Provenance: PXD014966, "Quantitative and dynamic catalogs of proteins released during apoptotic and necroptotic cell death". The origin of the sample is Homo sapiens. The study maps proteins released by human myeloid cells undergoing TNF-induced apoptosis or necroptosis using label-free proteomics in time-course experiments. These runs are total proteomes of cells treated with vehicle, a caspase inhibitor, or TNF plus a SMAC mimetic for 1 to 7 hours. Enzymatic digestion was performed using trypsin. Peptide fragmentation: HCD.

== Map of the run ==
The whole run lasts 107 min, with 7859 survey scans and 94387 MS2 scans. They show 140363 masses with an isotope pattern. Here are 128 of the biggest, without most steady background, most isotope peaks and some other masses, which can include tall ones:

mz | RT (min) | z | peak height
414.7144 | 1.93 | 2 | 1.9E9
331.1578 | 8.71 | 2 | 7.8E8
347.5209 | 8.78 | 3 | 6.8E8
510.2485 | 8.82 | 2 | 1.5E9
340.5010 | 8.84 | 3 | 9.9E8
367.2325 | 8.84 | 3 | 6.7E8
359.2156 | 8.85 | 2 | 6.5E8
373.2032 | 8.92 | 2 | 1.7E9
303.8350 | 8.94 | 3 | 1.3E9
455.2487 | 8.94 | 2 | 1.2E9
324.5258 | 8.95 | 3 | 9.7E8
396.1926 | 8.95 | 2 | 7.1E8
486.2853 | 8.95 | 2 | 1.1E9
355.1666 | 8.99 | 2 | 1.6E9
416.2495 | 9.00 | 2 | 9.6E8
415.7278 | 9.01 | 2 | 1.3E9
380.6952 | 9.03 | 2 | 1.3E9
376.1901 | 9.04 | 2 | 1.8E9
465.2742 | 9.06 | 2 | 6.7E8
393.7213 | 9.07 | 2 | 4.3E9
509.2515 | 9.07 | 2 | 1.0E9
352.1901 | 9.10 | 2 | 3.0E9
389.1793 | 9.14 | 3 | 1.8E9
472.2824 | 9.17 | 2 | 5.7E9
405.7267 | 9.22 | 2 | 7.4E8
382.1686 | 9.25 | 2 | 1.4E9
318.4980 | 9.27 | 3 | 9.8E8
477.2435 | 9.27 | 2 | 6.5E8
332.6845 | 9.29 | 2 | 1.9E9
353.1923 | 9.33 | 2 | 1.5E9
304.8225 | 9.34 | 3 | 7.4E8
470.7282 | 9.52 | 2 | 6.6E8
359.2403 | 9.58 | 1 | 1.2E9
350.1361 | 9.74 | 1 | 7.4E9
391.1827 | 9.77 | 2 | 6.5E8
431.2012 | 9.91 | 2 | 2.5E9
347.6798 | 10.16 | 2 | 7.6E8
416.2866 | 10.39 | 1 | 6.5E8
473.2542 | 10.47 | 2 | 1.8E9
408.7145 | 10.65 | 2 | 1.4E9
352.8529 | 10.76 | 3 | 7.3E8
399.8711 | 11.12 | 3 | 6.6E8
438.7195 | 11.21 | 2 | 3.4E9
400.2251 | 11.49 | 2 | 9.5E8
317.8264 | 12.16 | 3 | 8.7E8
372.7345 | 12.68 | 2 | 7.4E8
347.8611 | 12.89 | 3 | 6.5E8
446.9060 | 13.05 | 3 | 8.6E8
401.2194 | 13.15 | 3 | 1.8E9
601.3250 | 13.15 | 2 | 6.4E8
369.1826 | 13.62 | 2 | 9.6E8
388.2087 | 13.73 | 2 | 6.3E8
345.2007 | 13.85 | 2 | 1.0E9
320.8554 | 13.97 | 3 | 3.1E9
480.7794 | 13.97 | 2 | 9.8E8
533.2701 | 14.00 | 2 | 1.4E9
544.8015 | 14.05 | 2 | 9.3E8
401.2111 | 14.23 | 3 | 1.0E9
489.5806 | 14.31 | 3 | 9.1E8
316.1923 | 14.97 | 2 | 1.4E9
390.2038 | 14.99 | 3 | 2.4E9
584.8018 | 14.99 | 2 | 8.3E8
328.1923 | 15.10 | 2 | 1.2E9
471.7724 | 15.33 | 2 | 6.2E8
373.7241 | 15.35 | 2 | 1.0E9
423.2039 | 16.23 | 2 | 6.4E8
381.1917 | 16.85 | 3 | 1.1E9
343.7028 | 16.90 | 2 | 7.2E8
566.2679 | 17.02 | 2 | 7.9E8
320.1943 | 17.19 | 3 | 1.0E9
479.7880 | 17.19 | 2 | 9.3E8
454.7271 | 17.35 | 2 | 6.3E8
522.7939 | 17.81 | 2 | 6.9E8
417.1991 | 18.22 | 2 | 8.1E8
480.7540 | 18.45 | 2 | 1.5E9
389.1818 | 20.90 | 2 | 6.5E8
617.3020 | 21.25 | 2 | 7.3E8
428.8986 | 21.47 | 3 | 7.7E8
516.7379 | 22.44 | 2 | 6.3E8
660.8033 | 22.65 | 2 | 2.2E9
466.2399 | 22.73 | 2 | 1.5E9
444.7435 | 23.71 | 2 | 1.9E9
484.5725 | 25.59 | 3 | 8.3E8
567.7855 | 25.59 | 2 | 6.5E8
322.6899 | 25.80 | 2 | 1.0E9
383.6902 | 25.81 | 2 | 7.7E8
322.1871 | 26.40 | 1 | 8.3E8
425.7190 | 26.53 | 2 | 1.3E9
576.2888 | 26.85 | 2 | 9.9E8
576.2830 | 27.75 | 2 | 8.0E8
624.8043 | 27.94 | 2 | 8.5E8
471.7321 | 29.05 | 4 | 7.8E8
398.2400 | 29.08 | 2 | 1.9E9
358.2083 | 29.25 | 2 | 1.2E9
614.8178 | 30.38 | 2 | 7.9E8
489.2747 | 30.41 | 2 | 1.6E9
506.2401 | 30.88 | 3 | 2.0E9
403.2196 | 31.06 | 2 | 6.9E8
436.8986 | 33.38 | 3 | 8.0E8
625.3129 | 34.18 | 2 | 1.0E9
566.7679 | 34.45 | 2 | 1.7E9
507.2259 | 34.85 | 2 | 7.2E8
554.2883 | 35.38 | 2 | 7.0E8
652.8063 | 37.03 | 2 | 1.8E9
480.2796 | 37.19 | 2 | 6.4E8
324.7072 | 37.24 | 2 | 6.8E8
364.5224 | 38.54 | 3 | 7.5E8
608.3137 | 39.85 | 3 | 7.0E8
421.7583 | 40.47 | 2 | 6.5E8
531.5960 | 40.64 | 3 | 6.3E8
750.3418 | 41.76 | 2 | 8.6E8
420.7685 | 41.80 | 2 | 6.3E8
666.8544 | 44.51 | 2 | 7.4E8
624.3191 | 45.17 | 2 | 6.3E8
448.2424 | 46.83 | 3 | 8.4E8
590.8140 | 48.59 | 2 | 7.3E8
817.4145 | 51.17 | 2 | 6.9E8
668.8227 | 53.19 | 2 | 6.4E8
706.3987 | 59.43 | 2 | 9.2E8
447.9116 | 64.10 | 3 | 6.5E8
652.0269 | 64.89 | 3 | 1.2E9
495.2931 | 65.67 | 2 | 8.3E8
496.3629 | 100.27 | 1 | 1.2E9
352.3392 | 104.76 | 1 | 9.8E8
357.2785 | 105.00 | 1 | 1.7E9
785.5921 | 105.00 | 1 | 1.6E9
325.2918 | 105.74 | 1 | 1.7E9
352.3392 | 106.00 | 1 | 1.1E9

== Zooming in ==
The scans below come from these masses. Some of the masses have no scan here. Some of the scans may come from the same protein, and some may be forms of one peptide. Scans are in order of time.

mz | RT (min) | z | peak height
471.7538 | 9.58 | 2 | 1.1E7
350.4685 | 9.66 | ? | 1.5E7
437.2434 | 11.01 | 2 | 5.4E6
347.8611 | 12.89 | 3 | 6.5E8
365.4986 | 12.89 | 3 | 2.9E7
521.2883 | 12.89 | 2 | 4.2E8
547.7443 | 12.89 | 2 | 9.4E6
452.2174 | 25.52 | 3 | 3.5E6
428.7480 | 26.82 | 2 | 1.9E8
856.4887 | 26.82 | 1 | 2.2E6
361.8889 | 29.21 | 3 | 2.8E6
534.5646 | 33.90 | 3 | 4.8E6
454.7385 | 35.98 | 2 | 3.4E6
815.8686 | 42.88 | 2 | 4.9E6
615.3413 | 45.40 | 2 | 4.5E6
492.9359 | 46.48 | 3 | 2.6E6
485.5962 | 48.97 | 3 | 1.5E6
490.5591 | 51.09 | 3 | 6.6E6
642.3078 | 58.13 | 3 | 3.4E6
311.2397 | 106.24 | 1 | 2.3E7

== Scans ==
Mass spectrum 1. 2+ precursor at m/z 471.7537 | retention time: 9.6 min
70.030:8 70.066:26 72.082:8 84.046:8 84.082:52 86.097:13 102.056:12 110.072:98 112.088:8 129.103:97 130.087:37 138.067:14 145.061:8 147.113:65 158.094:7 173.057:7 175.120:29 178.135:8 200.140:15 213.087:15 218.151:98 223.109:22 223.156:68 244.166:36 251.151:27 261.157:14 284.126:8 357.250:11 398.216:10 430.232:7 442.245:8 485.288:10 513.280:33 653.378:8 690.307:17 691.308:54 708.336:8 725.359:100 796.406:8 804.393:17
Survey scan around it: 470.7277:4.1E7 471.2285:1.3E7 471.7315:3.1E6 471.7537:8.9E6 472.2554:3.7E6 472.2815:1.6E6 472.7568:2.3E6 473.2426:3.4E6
Proposed peptide: RGEVAPDAK
Certainty: 98%
Source protein: Galectin-1 (LGALS1, P09382)
Annotated peaks: Imm-P at 70.07 | Imm-V at 72.08 | Imm-E-H2O at 84.05 | Imm-K-NH3 at 84.08 | Imm-E at 102.06 | Imm-R-NH3 at 112.09 | y1-H2O at 129.10 | y1-NH3 at 130.09 | y1 at 147.11 | y2-H2O at 200.14 | y2 at 218.15 | internal-APD at 284.13 | y4 at 430.23 | b4 at 442.25 | a5 at 485.29 | b5 at 513.28 | b7-NH3 at 708.34 | b7 at 725.36 | b8 at 796.41

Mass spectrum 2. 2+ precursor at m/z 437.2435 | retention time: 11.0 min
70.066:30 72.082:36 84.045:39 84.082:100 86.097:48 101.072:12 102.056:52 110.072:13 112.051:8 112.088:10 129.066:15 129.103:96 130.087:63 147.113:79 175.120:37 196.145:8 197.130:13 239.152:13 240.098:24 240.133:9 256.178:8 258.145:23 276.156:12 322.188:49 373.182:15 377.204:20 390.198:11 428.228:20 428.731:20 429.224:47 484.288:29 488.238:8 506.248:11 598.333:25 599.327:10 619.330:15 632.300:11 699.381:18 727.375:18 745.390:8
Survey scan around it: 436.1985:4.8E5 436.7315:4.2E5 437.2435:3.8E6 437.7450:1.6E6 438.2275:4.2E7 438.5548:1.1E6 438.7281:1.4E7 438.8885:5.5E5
Proposed peptide: VRLDNEK
Certainty: 98%
Source protein: Cyclin-dependent kinase 13 (CDK13, Q14004) (or a close relative)
Annotated peaks: Imm-V at 72.08 | Imm-E-H2O at 84.05 | Imm-K-NH3 at 84.08 | Imm-L/I at 86.10 | Imm-E at 102.06 | Imm-R-NH3 at 112.09 | y1-H2O at 129.10 | y1-NH3 at 130.09 | y1 at 147.11 | b2-NH3 at 239.15 | b2 at 256.18 | y2-H2O at 258.15 | y2 at 276.16 | y3 at 390.20 | precursor-NH3^2 at 428.73 | b4 at 484.29 | b5 at 598.33 | a6 at 699.38 | b6 at 727.38

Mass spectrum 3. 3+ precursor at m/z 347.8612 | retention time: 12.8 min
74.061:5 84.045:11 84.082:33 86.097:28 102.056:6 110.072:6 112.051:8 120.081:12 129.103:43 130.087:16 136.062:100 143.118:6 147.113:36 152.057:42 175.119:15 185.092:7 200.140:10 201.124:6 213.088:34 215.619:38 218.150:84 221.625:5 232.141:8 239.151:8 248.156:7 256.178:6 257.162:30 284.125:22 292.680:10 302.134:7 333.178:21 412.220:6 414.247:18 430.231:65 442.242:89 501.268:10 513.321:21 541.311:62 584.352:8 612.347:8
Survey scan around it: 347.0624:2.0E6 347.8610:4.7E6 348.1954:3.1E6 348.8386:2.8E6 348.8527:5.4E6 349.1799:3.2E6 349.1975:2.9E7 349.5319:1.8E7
Compared with scan 1, this peptide measures about 99.07 Da heavier. Recurring here: scan 1's y1, y2 and y4. Shifted by that mass: scan 1's b4 to 541.31 (b5 here), b5 to 612.35 (b6 here).
Proposed peptide: VRGEVAPDAK
Certainty: 99%
Source protein: Galectin-1 (LGALS1, P09382)
Annotated peaks: y1^2 at 74.06 | Imm-E-H2O at 84.05 | Imm-K-NH3 at 84.08 | Imm-E at 102.06 | y1-H2O at 129.10 | y1-NH3 at 130.09 | y1 at 147.11 | internal-PD-CO at 185.09 | y2-H2O at 200.14 | y2-NH3 at 201.12 | internal-PD at 213.09 | y4^2 at 215.62 | y2 at 218.15 | b4^2 at 221.63 | b2-NH3 at 239.15 | b2 at 256.18 | internal-APD at 284.13 | y3 at 333.18 | y4-H2O at 412.22 | a4 at 414.25 | y4 at 430.23 | b4 at 442.24 | y5 at 501.27 | b5 at 541.31 | a6 at 584.35 | b6 at 612.35

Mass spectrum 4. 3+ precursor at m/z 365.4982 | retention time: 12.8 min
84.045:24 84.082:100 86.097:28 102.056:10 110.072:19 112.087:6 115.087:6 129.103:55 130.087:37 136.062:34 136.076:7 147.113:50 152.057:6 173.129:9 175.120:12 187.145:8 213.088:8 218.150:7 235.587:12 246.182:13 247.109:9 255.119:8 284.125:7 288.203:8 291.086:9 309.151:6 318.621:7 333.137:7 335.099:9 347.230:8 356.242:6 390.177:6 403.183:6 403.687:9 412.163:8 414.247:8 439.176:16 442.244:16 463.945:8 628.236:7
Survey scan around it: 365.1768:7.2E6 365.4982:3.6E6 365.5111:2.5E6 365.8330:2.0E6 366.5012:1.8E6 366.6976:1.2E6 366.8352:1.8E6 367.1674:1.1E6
Proposed peptide: VRGEVAPDAK and an iron(III) ion in place of three protons (+52.911 Da), position not fixed by the fragments
Certainty: 40%
Source protein: Galectin-1 (LGALS1, P09382), if the peptide is right
Annotated peaks: Imm-K-NH3 at 84.08 | Imm-R-NH3 at 112.09 | y1-H2O at 129.10 | y1-NH3 at 130.09 | y1 at 147.11 | y2 at 218.15 | b6^2 at 333.14 | b8^2 at 439.18

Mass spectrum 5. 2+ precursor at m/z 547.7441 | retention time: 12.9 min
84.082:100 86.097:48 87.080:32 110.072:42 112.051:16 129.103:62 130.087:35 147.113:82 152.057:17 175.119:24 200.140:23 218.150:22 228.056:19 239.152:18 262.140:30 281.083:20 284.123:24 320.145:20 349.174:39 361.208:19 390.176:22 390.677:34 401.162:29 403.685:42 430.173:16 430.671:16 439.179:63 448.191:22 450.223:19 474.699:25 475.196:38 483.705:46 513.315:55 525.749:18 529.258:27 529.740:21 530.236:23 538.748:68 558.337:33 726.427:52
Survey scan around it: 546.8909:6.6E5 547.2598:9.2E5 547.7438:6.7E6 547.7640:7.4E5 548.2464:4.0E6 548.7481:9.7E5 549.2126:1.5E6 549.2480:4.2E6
Proposed peptide: no confident match

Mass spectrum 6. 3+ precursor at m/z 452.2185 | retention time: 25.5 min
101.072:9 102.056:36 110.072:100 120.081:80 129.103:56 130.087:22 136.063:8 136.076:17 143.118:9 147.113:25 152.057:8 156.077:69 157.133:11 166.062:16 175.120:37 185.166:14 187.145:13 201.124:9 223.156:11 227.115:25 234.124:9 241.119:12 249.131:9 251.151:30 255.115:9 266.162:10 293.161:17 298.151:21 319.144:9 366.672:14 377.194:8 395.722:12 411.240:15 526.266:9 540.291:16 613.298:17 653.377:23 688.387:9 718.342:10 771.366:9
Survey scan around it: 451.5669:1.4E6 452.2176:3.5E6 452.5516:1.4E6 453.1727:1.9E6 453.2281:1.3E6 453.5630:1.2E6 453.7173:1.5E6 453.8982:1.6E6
Proposed peptide: KHEAFESDLAAH
Certainty: 99%
Source protein: Alpha-actinin-4 (ACTN4, O43707) (or a close relative)
Annotated peaks: Imm-E at 102.06 | Imm-H at 110.07 | Imm-F at 120.08 | y1 at 156.08 | y2 at 227.12 | b2-NH3 at 249.13 | b2 at 266.16 | y3 at 298.15 | b3-H2O at 377.19 | y4 at 411.24 | y5 at 526.27

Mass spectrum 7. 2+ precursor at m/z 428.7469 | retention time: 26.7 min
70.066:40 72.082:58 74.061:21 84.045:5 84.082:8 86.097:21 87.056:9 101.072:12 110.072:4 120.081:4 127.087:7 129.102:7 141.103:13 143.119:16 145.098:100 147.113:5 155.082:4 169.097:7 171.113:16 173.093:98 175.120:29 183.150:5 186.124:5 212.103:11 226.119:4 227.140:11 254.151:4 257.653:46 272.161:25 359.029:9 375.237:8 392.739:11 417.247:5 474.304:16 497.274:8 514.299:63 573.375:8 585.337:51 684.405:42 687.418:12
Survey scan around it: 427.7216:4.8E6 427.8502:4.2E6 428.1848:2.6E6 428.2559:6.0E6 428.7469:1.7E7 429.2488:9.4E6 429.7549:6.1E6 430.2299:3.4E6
Proposed peptide: TAVAPIER
Certainty: 99%
Source protein: ADP/ATP translocase 2 (SLC25A5, P05141) (or a close relative)
Annotated peaks: Imm-P at 70.07 | Imm-V at 72.08 | a1 at 74.06 | Imm-E-H2O at 84.05 | Imm-L/I at 86.10 | internal-AV-CO at 143.12 | a2 at 145.10 | b2-H2O at 155.08 | internal-AV at 171.11 | b2 at 173.09 | y1 at 175.12 | b3-H2O at 254.15 | y4^2 at 257.65 | b3 at 272.16 | y3 at 417.25 | y4-NH3 at 497.27 | y4 at 514.30 | y5 at 585.34 | y6 at 684.41
Likely interfering peptide: APNVVVTR, charge 2, m/z 428.26; its peaks: b2 at 169.10 | y3 at 375.24 | y4 at 474.30 | y5 at 573.38 | y6 at 687.42

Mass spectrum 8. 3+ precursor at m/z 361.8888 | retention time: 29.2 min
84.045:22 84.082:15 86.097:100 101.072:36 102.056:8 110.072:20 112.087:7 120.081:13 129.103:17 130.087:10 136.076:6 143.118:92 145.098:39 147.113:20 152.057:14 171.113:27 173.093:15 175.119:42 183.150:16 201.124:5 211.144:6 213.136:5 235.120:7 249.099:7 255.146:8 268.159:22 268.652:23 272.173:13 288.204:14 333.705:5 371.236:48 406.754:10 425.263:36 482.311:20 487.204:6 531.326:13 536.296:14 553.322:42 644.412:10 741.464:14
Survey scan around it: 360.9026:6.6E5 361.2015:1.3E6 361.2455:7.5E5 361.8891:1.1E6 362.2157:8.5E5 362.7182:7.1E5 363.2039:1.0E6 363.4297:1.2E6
Relative to scan 7, this peptide measures about 227.17 Da heavier. Shared peaks include scan 7's b2. Moved by the same mass, divided by the ion's charge: that scan's y3 to 644.41 (y5 here), y4 to 741.46 (y6 here), y4^2 to 371.24 (y6^2 here).
Proposed peptide: TAVAPIERVK
Certainty: 99%
Source protein: ADP/ATP translocase 2 (SLC25A5, P05141) (or a close relative)
Annotated peaks: Imm-E-H2O at 84.05 | Imm-K-NH3 at 84.08 | Imm-L/I at 86.10 | Imm-E at 102.06 | Imm-R-NH3 at 112.09 | y1-H2O at 129.10 | y1-NH3 at 130.09 | a2 at 145.10 | y1 at 147.11 | b2 at 173.09 | y6^2 at 371.24 | y7^2 at 406.75 | y4 at 531.33 | y5 at 644.41 | y6 at 741.46

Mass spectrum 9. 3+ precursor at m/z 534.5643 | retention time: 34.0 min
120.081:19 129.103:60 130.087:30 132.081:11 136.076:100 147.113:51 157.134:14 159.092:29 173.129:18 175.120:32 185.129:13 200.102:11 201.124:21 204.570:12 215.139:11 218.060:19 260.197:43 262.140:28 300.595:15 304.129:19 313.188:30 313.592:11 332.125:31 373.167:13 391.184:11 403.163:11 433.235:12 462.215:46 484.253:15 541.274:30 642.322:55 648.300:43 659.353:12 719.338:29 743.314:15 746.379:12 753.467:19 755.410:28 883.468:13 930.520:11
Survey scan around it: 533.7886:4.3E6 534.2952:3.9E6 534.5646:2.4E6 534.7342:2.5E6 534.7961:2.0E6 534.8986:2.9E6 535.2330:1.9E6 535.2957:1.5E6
Proposed peptide: HRDYETATLSDIK with an iron(III) ion in place of three protons (+52.911 Da); the site is not settled
Certainty: 40%
Source protein: Alpha-actinin-4 (ACTN4, O43707), if the peptide is right
Annotated peaks: y1-H2O at 129.10 | y1-NH3 at 130.09 | Imm-Y at 136.08 | y1 at 147.11 | y2 at 260.20 | y6-NH3 at 659.35

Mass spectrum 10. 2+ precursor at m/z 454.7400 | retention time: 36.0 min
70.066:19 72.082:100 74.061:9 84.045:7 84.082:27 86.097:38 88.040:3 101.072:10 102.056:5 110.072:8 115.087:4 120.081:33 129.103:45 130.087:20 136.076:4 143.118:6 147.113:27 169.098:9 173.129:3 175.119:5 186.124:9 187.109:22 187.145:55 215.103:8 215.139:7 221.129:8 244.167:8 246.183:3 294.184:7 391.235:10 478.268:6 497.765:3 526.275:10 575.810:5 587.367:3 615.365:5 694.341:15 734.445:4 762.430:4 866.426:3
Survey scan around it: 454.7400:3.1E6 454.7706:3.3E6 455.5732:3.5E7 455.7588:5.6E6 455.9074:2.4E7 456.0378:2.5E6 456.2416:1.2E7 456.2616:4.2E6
Proposed peptide: ITESSPFK
Certainty: 80%
Source protein: Adenosine deaminase domain-containing protein 1 (ADAD1, Q96M93), if the peptide is right
Annotated peaks: Imm-P at 70.07 | Imm-T at 74.06 | Imm-E-H2O at 84.05 | Imm-K-NH3 at 84.08 | Imm-L/I at 86.10 | Imm-E at 102.06 | Imm-F at 120.08 | y1-H2O at 129.10 | y1-NH3 at 130.09 | y1 at 147.11 | a2 at 187.15 | b2 at 215.14 | y2 at 294.18 | y3 at 391.24 | y4 at 478.27 | y6 at 694.34

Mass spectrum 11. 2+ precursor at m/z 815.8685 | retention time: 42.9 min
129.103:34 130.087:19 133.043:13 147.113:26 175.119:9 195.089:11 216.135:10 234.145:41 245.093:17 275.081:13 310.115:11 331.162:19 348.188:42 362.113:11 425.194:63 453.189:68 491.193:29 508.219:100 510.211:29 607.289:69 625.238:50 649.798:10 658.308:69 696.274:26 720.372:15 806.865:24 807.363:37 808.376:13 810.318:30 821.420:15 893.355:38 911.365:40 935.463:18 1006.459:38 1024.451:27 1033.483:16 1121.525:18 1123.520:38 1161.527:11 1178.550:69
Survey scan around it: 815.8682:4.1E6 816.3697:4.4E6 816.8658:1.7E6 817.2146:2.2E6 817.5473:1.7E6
Proposed peptide: FN(-nh3)AHGDANTIVC(cam)NSK
Certainty: 75%
Source protein: Galectin-1 (LGALS1, P09382), if the peptide is right
Annotated peaks: y1-H2O at 129.10 | y1-NH3 at 130.09 | Imm-C(cam) at 133.04 | y1 at 147.11 | internal-HG at 195.09 | y2-H2O at 216.14 | y2 at 234.15 | b2 at 245.09 | internal-C(cam)N at 275.08 | internal-HGD at 310.12 | y3-NH3 at 331.16 | y3 at 348.19 | internal-C(cam)NS at 362.11 | a4 at 425.19 | b4 at 453.19 | y4-NH3 at 491.19 | y4 at 508.22 | b5 at 510.21 | y5 at 607.29 | b6 at 625.24 | y12-NH3^2 at 649.80 | y12^2 at 658.31 | b7 at 696.27 | y6 at 720.37 | precursor-H2O^2 at 806.87 | precursor-NH3^2 at 807.36 | b8 at 810.32 | y7 at 821.42 | b9-H2O at 893.36 | b9 at 911.37 | y8 at 935.46 | b10 at 1024.45 | y10 at 1121.53 | b11 at 1123.52 | y11-NH3 at 1161.53 | y11 at 1178.55

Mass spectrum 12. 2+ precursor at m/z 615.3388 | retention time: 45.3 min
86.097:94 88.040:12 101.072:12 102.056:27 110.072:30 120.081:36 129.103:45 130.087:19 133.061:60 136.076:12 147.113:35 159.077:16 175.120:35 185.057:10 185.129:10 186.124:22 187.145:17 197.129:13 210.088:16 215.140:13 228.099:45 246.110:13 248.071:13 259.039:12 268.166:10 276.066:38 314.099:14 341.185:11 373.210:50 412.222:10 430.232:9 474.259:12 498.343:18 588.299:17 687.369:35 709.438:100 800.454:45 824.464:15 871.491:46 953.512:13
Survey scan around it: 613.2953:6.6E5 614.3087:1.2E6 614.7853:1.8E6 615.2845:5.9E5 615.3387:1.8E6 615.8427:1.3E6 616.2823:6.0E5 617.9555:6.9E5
Proposed peptide: GSTLAIVNTPEK
Certainty: 99%
Source protein: C-type lectin domain family 5 member A (CLEC5A, Q9NY25)
Annotated peaks: Imm-L/I at 86.10 | Imm-E at 102.06 | y1-H2O at 129.10 | y1-NH3 at 130.09 | y1 at 147.11 | internal-LA at 185.13 | internal-TL-CO at 187.15 | internal-TL-H2O at 197.13 | internal-TL at 215.14 | b3-H2O at 228.10 | b3 at 246.11 | b4-H2O at 341.19 | y3 at 373.21 | b5-H2O at 412.22 | b5 at 430.23 | y4 at 474.26 | y5 at 588.30 | y6 at 687.37 | y7 at 800.45 | y8 at 871.49
Likely interfering peptide: DC(cam)EDPNPLIR, charge 2, m/z 614.79; its peaks: y1 at 175.12 | b2 at 276.07 | y4 at 498.34 | y6 at 709.44 | y7 at 824.46 | y8 at 953.51

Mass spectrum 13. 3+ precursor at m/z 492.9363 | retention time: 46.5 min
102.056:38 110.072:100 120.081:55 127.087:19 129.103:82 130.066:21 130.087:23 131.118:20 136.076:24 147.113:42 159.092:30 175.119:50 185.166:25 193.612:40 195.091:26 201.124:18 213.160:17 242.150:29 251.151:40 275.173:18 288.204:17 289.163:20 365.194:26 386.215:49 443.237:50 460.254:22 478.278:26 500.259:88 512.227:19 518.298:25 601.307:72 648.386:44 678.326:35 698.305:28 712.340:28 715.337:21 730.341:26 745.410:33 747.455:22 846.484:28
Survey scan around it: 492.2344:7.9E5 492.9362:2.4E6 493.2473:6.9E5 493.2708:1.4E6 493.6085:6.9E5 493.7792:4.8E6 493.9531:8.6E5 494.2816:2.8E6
Proposed peptide: LHNILGVETGGPGGR
Certainty: 99%
Source protein: Dual specificity tyrosine-phosphorylation-regulated kinase 1A (DYRK1A, Q13627)
Annotated peaks: Imm-E at 102.06 | Imm-H at 110.07 | y1 at 175.12 | y4^2 at 193.61 | b2 at 251.15 | y3 at 289.16 | b3 at 365.19 | y4 at 386.22 | y5 at 443.24 | b4 at 478.28 | y6 at 500.26 | y7 at 601.31 | b6 at 648.39 | y8-H2O at 712.34 | b7 at 747.46
Likely interfering peptide: HYGPGWVSMANAGK, charge 3, m/z 492.23; its peaks: y1 at 147.11 | y3 at 275.17 | y5 at 460.25 | b5 at 512.23 | y7 at 678.33 | b6 at 698.31

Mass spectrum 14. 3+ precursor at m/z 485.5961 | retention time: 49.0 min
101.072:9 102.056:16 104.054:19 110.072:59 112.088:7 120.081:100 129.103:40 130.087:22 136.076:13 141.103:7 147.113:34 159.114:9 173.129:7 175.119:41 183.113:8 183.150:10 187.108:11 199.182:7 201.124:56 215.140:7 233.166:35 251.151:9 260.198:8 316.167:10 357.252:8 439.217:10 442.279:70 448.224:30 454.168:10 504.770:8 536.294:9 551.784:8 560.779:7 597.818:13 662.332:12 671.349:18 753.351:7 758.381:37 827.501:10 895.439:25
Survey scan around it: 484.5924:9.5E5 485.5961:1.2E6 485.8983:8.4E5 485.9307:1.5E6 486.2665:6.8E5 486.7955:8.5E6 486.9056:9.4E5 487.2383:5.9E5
Proposed peptide: IFSVIHSNDPVAR
Certainty: 99%
Source protein: Integrator complex subunit 7 (INTS7, Q9NVH2)
Annotated peaks: Imm-H at 110.07 | Imm-R-NH3 at 112.09 | Imm-F at 120.08 | internal-SV-CO at 159.11 | y1 at 175.12 | internal-SV at 187.11 | a2 at 233.17 | internal-IH at 251.15 | y8-H2O^2 at 439.22 | y4 at 442.28 | y8^2 at 448.22 | internal-HSND at 454.17 | y9^2 at 504.77 | y11^2 at 597.82 | y6 at 671.35 | y7 at 758.38 | y8 at 895.44

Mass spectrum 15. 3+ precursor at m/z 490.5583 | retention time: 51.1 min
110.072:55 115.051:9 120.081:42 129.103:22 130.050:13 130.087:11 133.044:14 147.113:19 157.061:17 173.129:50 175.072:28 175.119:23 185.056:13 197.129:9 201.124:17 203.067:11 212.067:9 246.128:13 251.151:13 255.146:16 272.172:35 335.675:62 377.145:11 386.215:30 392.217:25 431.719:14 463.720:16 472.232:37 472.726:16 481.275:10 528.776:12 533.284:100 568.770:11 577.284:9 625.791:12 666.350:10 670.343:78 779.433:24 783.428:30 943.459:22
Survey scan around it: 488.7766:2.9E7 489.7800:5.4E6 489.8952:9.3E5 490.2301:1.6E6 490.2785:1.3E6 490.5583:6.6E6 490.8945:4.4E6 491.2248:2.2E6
Proposed peptide: DSNN(-nh3)LC(cam)LHFNPR
Certainty: 70%
Source protein: Galectin-1 (LGALS1, P09382), if the peptide is right
Annotated peaks: Imm-H at 110.07 | Imm-F at 120.08 | Imm-C(cam) at 133.04 | a2 at 175.07 | y1 at 175.12 | b2-H2O at 185.06 | b2 at 203.07 | internal-NN(-nh3) at 212.07 | internal-LH at 251.15 | y2-NH3 at 255.15 | y2 at 272.17 | y5^2 at 335.68 | y3 at 386.22 | y6^2 at 392.22 | y7-NH3^2 at 463.72 | y7^2 at 472.23 | y8^2 at 528.78 | y4 at 533.28 | y9-NH3^2 at 568.77 | y9^2 at 577.28 | y10-NH3^2 at 625.79 | y5 at 670.34 | y6 at 783.43 | y7 at 943.46

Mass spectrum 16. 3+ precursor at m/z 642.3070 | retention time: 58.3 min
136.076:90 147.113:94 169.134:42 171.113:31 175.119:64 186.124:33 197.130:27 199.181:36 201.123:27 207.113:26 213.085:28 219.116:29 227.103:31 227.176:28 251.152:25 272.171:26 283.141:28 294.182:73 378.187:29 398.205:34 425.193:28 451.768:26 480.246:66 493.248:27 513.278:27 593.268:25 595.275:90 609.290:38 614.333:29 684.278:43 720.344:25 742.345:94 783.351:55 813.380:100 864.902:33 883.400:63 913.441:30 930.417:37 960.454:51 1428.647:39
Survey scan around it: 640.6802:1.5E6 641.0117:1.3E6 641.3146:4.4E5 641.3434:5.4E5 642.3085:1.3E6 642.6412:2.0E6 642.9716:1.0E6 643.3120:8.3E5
Proposed peptide: VPDGKPENQFAFN(deam)GEFK
Certainty: 85%
Source protein: Inorganic pyrophosphatase 2, mitochondrial (PPA2, Q9H2U2)
Annotated peaks: y1 at 147.11 | a2 at 169.13 | internal-GK at 186.12 | b2 at 197.13 | internal-FA at 219.12 | internal-PE at 227.10 | y2 at 294.18 | internal-PDGK at 398.21 | y4 at 480.25 | y10-NH3^2 at 593.27 | y5 at 595.28 | y16^3 at 609.29 | y6 at 742.35 | y7 at 813.38 | y15^2 at 864.90 | y8 at 960.45 | y12 at 1428.65

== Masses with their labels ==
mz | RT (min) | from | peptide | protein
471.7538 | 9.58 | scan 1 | RGEVAPDAK | LGALS1
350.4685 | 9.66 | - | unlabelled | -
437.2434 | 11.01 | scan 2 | VRLDNEK | CDK13 (or a close relative)
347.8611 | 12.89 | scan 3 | VRGEVAPDAK | LGALS1
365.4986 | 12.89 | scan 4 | VRGEVAPDAK and an iron(III) ion in place of three protons (+52.911 Da), position not fixed by the fragments (only a guess) | LGALS1, if the peptide is right
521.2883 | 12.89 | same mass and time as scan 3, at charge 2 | VRGEVAPDAK | LGALS1
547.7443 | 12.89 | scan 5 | unlabelled | -
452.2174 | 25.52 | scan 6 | KHEAFESDLAAH | ACTN4 (or a close relative)
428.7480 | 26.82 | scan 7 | TAVAPIER | SLC25A5 (or a close relative)
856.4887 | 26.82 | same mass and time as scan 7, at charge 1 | TAVAPIER | SLC25A5 (or a close relative)
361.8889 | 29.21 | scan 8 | TAVAPIERVK | SLC25A5 (or a close relative)
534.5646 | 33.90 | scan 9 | HRDYETATLSDIK and an iron(III) ion in place of three protons (+52.911 Da), position not fixed by the fragments (only a guess) | ACTN4, if the peptide is right
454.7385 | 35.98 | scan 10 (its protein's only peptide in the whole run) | ITESSPFK (uncertain) | ADAD1, if the peptide is right (rests on one peptide)
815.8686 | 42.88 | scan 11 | FN(-nh3)AHGDANTIVC(cam)NSK (uncertain) | LGALS1, if the peptide is right
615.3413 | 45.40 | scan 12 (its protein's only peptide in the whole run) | GSTLAIVNTPEK | CLEC5A (rests on one peptide)
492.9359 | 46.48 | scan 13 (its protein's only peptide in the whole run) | LHNILGVETGGPGGR | DYRK1A (rests on one peptide)
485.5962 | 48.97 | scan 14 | IFSVIHSNDPVAR | INTS7
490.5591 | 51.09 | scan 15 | DSNN(-nh3)LC(cam)LHFNPR (uncertain) | LGALS1, if the peptide is right
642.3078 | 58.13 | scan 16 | VPDGKPENQFAFN(deam)GEFK | PPA2
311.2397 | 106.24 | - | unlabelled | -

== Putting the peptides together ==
- Scans 1 and 3: 2 peptides of Galectin-1 (LGALS1, P09382). These scans cover residues 20-29 of its 135 residues. Scans 4, 11 and 15 may belong here too.
- Scans 7 and 8: 2 peptides of ADP/ATP translocase 2 (SLC25A5, P05141). These scans cover residues 24-33 of its 298 residues. Each could also come from a close relative.